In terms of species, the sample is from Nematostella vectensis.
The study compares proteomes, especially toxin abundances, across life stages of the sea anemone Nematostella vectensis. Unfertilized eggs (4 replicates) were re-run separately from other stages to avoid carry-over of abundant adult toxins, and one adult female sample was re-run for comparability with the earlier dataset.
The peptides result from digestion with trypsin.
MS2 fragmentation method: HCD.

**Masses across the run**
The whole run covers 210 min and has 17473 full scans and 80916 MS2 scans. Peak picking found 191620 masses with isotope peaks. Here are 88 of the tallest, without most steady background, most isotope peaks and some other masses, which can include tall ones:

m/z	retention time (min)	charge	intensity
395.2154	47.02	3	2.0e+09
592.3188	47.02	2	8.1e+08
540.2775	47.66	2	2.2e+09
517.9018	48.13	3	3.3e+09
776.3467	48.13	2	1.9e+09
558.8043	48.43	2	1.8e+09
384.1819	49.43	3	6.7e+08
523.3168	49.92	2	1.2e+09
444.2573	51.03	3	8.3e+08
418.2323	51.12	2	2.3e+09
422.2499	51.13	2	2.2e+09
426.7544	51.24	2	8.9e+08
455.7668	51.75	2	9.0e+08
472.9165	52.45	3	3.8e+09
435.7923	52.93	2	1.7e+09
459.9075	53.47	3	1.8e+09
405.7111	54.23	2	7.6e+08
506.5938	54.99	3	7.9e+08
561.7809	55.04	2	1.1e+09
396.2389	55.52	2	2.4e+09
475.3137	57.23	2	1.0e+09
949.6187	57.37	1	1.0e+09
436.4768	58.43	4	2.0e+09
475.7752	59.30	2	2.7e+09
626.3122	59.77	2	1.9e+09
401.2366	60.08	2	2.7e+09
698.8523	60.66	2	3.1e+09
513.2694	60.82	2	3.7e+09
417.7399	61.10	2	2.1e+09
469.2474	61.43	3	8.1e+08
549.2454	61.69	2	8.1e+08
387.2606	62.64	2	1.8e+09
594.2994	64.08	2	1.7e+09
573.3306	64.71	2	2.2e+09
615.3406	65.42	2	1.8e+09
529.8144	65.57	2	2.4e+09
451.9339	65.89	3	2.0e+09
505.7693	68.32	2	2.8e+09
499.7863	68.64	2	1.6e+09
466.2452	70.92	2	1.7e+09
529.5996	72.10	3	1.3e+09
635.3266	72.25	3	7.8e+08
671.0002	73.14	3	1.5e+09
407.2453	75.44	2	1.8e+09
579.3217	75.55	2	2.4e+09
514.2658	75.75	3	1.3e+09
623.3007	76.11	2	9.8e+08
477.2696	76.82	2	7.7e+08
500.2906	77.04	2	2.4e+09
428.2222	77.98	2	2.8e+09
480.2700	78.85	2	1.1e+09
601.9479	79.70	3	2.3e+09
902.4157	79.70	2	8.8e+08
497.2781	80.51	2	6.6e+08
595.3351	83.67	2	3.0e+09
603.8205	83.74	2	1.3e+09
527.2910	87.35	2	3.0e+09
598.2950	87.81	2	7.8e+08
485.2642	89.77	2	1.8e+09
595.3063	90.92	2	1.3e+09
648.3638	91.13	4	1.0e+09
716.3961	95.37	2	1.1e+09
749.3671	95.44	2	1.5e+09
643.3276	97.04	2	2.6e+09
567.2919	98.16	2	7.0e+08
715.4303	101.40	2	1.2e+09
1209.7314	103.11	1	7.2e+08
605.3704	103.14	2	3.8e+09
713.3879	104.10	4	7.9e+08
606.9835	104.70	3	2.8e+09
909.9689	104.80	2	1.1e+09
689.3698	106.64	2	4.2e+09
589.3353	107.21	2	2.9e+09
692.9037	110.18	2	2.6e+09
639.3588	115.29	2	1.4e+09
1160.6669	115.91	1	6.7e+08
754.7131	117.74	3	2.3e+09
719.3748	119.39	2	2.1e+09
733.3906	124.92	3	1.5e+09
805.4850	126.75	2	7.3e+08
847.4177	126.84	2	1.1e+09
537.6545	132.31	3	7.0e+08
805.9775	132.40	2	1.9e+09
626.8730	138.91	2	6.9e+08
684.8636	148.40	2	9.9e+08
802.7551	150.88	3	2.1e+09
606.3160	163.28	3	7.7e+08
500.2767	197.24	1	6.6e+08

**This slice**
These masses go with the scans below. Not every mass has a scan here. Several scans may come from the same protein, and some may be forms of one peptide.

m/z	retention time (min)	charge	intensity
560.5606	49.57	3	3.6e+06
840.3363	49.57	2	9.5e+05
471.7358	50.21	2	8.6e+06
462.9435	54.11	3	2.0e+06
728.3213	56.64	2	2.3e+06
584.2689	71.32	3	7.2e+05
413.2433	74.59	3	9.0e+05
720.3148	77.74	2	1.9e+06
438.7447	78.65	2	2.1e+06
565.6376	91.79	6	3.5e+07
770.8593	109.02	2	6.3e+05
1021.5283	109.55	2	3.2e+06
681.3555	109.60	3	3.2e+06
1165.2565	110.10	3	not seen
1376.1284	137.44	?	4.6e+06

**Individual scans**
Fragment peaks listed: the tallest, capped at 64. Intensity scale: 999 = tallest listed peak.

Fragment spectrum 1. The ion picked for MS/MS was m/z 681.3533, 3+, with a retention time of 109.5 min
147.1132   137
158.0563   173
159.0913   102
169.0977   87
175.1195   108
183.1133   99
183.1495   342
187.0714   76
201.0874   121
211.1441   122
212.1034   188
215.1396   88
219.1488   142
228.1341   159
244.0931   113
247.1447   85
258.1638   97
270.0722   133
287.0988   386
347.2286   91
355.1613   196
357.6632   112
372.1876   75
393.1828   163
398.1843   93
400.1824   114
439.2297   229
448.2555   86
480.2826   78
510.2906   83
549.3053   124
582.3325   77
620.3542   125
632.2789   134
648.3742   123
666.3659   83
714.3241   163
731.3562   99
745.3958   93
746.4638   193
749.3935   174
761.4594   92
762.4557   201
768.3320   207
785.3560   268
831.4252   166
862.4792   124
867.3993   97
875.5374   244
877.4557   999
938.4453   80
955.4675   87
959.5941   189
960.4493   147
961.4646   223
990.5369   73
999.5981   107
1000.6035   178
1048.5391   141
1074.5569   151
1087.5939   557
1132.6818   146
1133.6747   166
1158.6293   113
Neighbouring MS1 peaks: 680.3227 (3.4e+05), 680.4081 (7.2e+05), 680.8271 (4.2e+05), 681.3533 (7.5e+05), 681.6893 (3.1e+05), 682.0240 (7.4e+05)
Fragment matches: 147.11 is y1, 159.09 is immonium W, 258.16 is a2, 398.18 is int PNW, 400.18 is int VGNE, 439.23 is y7^2, 480.28 is y4, 632.28 is int PNWYA, 666.37 is y5, 714.32 is b6, 731.36 is int PNWYAV, 768.33 is b7-17, 785.36 is b7, 867.40 is b8-17, 877.46 is y7, 938.45 is b9-17, 955.47 is b9, 990.54 is y8, 1087.59 is y9, 1158.63 is y10
Peptide: WVGNEQAVAPLPNWYAVK (99%)

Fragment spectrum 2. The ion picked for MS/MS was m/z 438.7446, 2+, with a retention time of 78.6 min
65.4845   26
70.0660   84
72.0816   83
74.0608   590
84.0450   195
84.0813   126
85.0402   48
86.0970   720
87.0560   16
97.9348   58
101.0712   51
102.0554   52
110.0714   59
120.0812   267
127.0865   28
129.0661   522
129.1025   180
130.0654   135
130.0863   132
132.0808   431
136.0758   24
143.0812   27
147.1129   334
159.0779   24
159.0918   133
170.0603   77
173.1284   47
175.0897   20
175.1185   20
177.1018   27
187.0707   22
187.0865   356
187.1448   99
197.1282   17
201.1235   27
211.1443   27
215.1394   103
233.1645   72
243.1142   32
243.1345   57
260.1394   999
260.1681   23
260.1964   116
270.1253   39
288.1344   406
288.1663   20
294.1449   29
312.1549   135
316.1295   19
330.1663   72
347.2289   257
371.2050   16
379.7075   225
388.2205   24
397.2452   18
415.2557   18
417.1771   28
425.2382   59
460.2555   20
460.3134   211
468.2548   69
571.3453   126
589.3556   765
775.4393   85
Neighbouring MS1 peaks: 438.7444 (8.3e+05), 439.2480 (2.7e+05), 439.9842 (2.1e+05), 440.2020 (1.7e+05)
Fragment matches: 74.06 is a1, 84.05 is immonium E-18, 84.08 is immonium K-17, 86.10 is immonium L/I, 102.06 is immonium E, 129.10 is y1-18, 130.09 is y1-17, 147.11 is y1, 159.09 is immonium W, 173.13 is int IS-28, 201.12 is int IS, 215.14 is int EI-28, 243.13 is int EI, 260.14 is a2, 260.20 is y2, 270.13 is b2-18, 288.13 is b2, 312.15 is int EIS-18, 316.13 is int WE, 330.17 is int EIS, 347.23 is y3, 379.71 is y6-17^2, 388.22 is y6^2, 417.18 is b3, 460.31 is y4, 571.35 is y5-18, 589.36 is y5, 775.44 is y6
Peptide: TWEISIK (99%)

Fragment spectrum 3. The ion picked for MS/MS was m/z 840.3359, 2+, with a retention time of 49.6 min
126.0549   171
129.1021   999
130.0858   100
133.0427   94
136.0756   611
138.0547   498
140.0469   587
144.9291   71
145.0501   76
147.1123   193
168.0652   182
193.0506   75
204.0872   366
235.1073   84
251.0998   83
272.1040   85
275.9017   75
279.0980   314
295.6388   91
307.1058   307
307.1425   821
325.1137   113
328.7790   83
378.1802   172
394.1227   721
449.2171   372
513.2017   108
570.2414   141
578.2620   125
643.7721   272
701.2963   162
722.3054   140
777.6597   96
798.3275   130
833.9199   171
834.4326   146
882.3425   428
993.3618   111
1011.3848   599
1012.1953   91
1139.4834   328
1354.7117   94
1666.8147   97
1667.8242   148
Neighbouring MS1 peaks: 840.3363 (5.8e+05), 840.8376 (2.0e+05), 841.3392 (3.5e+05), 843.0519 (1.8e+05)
Fragment matches: 129.10 is y1-18, 130.09 is y1-17, 133.04 is immonium C(cam), 136.08 is immonium Y, 147.11 is y1, 251.10 is a2, 279.10 is b2, 307.14 is y2, 378.18 is y3, 394.12 is b3, 449.22 is y4, 570.24 is y10^2, 578.26 is y5, 643.77 is y11^2, 701.30 is y12^2, 722.31 is y7, 798.33 is b6, 882.34 is y8, 993.36 is y9-18, 1011.38 is y9, 1139.48 is y10
Peptide: YDDFKEC(+57.02)GSEAAC(+57.02)K (99%)

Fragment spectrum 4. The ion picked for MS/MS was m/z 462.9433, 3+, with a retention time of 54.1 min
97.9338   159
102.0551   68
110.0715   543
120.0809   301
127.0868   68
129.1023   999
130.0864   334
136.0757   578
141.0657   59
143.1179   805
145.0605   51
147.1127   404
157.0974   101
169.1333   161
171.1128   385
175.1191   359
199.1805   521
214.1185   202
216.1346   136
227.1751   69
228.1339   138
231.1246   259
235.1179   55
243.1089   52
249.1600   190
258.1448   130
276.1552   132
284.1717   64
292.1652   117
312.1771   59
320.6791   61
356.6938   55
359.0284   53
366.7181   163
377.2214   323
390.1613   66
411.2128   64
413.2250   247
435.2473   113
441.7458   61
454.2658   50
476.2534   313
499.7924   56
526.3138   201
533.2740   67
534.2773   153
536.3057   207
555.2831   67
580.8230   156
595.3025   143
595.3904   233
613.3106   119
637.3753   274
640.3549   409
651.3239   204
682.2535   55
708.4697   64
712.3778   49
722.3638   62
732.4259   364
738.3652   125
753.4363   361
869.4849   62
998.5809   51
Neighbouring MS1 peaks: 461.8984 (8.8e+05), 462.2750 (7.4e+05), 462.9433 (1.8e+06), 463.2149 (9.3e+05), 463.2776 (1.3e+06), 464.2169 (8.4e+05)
Fragment matches: 102.06 is immonium E, 110.07 is immonium H, 120.08 is immonium F, 129.10 is y1-18, 130.09 is y1-17, 136.08 is immonium Y, 147.11 is y1, 199.18 is a2, 227.18 is b2, 258.14 is y2-18, 276.16 is y2, 366.72 is y6^2, 435.25 is y7^2, 499.79 is b8^2, 536.31 is y4, 580.82 is y9^2, 637.38 is y10^2, 732.43 is y6, 869.48 is y7, 998.58 is b8
Peptide: LLYKHPVFIEK (99%)

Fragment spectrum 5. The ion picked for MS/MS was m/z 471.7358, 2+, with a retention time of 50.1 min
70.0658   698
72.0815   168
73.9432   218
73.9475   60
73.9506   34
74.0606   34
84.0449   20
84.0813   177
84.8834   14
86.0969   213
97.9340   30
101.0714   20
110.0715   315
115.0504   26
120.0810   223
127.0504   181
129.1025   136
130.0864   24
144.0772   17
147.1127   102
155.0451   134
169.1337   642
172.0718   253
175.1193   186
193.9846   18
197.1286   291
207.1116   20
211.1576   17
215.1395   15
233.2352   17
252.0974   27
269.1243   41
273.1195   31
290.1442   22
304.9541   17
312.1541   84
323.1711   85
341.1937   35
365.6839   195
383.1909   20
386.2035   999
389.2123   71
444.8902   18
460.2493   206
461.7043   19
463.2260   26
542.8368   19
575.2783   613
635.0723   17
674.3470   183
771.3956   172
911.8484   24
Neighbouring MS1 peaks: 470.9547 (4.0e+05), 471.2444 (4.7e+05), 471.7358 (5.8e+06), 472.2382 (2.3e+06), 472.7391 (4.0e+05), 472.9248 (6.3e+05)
Fragment matches: 70.07 is immonium P, 72.08 is immonium V, 144.08 is a2, 155.05 is b2-17, 169.13 is int PV-28, 172.07 is b2, 175.12 is y1, 197.13 is int PV, 252.10 is b3-17, 269.12 is b3, 273.12 is y2-17, 290.14 is y2, 312.15 is int PVD, 383.19 is int PVDA, 386.20 is y7^2, 389.21 is y3, 460.25 is y4, 463.23 is p-17^2, 575.28 is y5, 674.35 is y6, 771.40 is y7
Peptide: GNPVDAVDR (99%)

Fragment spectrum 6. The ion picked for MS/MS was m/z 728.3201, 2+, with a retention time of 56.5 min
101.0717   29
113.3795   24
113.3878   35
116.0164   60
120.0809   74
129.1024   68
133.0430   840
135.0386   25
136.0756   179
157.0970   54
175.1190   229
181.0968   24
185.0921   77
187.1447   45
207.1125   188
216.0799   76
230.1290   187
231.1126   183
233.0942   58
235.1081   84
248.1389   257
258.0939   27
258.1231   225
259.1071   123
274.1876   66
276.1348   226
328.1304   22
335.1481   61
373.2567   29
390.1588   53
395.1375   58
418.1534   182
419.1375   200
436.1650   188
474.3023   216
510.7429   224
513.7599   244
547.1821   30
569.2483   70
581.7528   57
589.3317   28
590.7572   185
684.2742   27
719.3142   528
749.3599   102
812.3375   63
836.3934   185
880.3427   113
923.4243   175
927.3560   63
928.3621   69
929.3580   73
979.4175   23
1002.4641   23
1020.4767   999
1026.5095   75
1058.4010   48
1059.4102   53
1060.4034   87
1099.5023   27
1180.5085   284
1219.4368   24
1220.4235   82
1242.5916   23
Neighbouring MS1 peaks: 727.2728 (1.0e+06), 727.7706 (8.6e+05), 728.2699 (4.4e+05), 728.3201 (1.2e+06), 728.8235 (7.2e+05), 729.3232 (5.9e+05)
Fragment matches: 101.07 is a1, 120.08 is immonium F, 133.04 is immonium C(cam), 157.10 is int PS-28, 175.12 is y1, 185.09 is int PS, 248.14 is a2, 258.12 is b2-18, 259.11 is b2-17, 274.19 is y2, 276.13 is b2, 373.26 is y3, 418.15 is b3-18, 419.14 is b3-17, 436.17 is b3, 474.30 is y4, 510.74 is y9^2, 547.18 is int PSSC(+57.02)D, 581.75 is y10-18^2, 589.33 is y5, 590.76 is y10^2, 719.31 is p-18^2, 749.36 is y6, 836.39 is y7, 923.42 is y8, 1002.46 is y9-18, 1020.48 is y9, 1180.51 is y10
Peptide: QFC(+57.02)PSSC(+57.02)DTVVR (99%)

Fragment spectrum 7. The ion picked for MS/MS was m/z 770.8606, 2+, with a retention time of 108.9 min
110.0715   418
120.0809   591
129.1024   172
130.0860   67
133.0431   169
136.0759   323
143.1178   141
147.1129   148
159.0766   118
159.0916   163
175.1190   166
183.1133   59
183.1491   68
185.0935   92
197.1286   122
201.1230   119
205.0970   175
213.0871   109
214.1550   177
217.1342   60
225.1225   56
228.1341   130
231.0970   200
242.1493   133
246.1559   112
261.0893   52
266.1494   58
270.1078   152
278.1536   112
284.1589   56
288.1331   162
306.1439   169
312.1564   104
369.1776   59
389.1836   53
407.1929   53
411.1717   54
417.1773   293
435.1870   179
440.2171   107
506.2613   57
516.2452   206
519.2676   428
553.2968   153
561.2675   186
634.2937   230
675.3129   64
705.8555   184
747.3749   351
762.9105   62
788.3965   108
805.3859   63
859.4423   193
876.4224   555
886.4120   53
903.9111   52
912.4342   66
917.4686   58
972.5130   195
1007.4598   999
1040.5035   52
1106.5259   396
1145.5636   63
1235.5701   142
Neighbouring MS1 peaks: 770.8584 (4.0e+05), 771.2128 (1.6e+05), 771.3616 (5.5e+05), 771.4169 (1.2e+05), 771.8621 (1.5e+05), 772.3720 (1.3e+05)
Fragment matches: 120.08 is immonium F, 159.08 is int GT, 159.09 is immonium W, 175.12 is y1, 205.10 is b2, 213.09 is int TE-18, 231.10 is int TE, 246.16 is y2, 261.09 is int ME, 288.13 is b3-18, 306.14 is b3, 407.19 is a4, 417.18 is b4-18, 435.19 is b4, 516.25 is b5-18, 519.27 is y4, 634.29 is y5, 747.37 is y6, 876.42 is y7, 1007.46 is y8, 1106.53 is y9, 1235.57 is y10
Peptide: FGTEVMELDSWAR (99%)

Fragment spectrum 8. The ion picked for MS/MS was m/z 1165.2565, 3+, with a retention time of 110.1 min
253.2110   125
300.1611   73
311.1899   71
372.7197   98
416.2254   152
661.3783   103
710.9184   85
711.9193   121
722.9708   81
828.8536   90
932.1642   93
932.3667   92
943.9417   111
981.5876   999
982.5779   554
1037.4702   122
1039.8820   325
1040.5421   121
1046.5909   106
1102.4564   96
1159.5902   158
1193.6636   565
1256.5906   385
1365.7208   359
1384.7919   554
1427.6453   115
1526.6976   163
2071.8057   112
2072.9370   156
Fragment matches: 416.23 is y4, 661.38 is y12^2, 710.92 is y13^2, 828.85 is b16-18^2, 943.94 is b18^2, 981.59 is y9, 1046.59 is y20^2, 1102.46 is b10, 1193.66 is y11, 1256.59 is b24^2, 1365.72 is y26^2, 2072.94 is b20
Peptide: FNDGDTISHDIADTTAVLADVKPDPQVLKPGSR as its M+1 isotope (90%)

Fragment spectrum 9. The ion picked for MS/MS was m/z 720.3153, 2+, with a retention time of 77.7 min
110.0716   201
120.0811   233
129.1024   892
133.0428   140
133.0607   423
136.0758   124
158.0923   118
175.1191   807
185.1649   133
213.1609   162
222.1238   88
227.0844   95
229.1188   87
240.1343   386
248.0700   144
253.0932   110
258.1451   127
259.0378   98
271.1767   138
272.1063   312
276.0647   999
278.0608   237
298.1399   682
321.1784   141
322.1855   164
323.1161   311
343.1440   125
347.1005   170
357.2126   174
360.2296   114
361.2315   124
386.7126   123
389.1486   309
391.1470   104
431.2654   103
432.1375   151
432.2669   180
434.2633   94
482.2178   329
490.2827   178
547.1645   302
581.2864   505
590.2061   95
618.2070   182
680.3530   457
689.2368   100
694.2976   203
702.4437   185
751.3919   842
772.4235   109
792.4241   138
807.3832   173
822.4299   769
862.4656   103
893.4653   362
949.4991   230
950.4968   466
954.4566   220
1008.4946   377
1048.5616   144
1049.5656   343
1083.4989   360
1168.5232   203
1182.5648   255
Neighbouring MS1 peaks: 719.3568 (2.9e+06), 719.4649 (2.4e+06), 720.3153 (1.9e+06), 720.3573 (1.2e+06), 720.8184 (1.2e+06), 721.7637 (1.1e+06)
Fragment matches: 120.08 is immonium F, 133.04 is immonium C(cam), 158.09 is y1-17, 175.12 is y1, 272.11 is b2, 322.19 is y2, 347.10 is int C(+57.02)DA, 432.14 is b3, 482.22 is y3, 547.16 is b4, 581.29 is y4, 590.21 is a5, 618.21 is b5, 680.35 is y5, 689.24 is b6, 751.39 is y6, 822.43 is y7, 893.47 is y8, 1008.49 is y9, 1168.52 is y10
Peptide: C(+39.99)KC(+57.02)DAAAVVC(+57.02)FR (75%)

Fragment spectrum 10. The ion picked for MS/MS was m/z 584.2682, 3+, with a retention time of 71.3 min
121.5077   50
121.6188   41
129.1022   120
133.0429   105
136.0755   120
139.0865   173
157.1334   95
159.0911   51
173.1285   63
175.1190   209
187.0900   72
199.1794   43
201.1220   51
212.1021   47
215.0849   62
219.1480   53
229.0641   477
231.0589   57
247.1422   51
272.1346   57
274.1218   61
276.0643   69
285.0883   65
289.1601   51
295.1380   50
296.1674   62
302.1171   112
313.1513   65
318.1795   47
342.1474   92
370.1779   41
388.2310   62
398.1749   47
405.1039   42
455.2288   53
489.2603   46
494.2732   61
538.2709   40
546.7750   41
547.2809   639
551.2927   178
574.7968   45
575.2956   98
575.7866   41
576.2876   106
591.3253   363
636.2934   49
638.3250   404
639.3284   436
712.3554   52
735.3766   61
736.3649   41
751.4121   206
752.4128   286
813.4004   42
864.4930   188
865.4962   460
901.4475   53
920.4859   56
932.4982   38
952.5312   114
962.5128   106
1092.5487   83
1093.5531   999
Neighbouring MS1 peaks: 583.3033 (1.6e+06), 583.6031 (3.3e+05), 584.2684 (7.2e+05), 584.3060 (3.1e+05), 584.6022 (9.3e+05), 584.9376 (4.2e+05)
Fragment matches: 133.04 is immonium C(cam), 157.13 is a2, 175.12 is y1, 296.17 is y5^2, 494.27 is y4, 591.33 is y5
Peptide: LAPNTVC(+57.02)DEC(+57.02)PTFAR (60%)

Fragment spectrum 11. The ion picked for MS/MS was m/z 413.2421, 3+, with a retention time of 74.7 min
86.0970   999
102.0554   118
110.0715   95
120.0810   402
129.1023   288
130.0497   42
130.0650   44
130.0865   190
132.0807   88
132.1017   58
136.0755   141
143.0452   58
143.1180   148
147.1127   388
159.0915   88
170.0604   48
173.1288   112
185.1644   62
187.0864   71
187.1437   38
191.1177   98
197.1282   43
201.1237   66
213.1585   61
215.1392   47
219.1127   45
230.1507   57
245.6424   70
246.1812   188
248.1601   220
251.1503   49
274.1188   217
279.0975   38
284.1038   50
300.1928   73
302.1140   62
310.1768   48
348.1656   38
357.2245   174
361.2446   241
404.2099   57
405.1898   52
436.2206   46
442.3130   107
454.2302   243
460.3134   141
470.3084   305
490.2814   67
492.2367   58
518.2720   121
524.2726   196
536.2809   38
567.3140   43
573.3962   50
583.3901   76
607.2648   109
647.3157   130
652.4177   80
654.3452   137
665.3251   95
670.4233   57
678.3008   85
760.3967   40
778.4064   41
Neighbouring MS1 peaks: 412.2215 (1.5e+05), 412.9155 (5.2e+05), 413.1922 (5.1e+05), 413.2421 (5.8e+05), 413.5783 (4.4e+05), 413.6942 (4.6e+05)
Fragment matches: 86.10 is immonium L/I, 102.06 is a1, 110.07 is immonium H, 129.10 is y1-18, 130.09 is y1-17, 147.11 is y1, 185.16 is int LV-28, 187.14 is int LT-28, 197.13 is int LT-18, 201.12 is a2, 213.16 is int LV, 215.14 is int LT, 230.15 is y2-18, 248.16 is y2, 348.17 is b3-18, 361.24 is y3, 405.19 is b4-18, 460.31 is y4, 518.27 is b5-18, 536.28 is b5, 573.40 is y5, 647.32 is b6-18, 665.33 is b6, 760.40 is b7-18, 778.41 is b7
Peptide: EVHGIELVLTK (99%)

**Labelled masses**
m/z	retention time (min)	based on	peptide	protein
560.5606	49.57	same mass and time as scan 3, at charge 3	YDDFKEC(+57.02)GSEAAC(+57.02)K	Obg-like ATPase 1 (A7S018)
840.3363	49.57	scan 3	YDDFKEC(+57.02)GSEAAC(+57.02)K	Obg-like ATPase 1 (A7S018)
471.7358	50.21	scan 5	GNPVDAVDR	Phospholipase A2-like central domain-containing protein (A7S5K1)
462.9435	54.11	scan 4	LLYKHPVFIEK	alpha-L-fucosidase (A7RWS4)
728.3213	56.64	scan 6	QFC(+57.02)PSSC(+57.02)DTVVR	alpha-L-fucosidase (A7RWS4)
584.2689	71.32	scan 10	LAPNTVC(+57.02)DEC(+57.02)PTFAR (uncertain)	alpha-L-fucosidase (A7RWS4), if the peptide is right
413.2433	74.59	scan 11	EVHGIELVLTK	alpha-L-fucosidase (A7RWS4)
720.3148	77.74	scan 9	C(+39.99)KC(+57.02)DAAAVVC(+57.02)FR (uncertain)	Phospholipase A2-like central domain-containing protein (A7S5K1), if the peptide is right
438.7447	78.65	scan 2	TWEISIK	alpha-L-fucosidase (A7RWS4)
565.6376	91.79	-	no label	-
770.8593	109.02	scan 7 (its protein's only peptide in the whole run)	FGTEVMELDSWAR	Interferon-related developmental regulator 2 (A7RG11) (rests on one peptide)
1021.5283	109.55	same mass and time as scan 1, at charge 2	WVGNEQAVAPLPNWYAVK	alpha-L-fucosidase (A7RWS4)
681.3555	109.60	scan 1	WVGNEQAVAPLPNWYAVK	alpha-L-fucosidase (A7RWS4)
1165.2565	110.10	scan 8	FNDGDTISHDIADTTAVLADVKPDPQVLKPGSR as its M+1 isotope	Tudor domain-containing protein (A7T0X8)
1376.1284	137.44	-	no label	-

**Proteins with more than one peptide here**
- Scans 1, 2, 4, 6 and 11: 5 peptides of alpha-L-fucosidase (NEMVEDRAFT_v1g203311, A7RWS4). These scans cover residues 231-248, 270-281, 344-354, 365-371 and 427-437 of its 504 residues. Scan 10 may belong here too.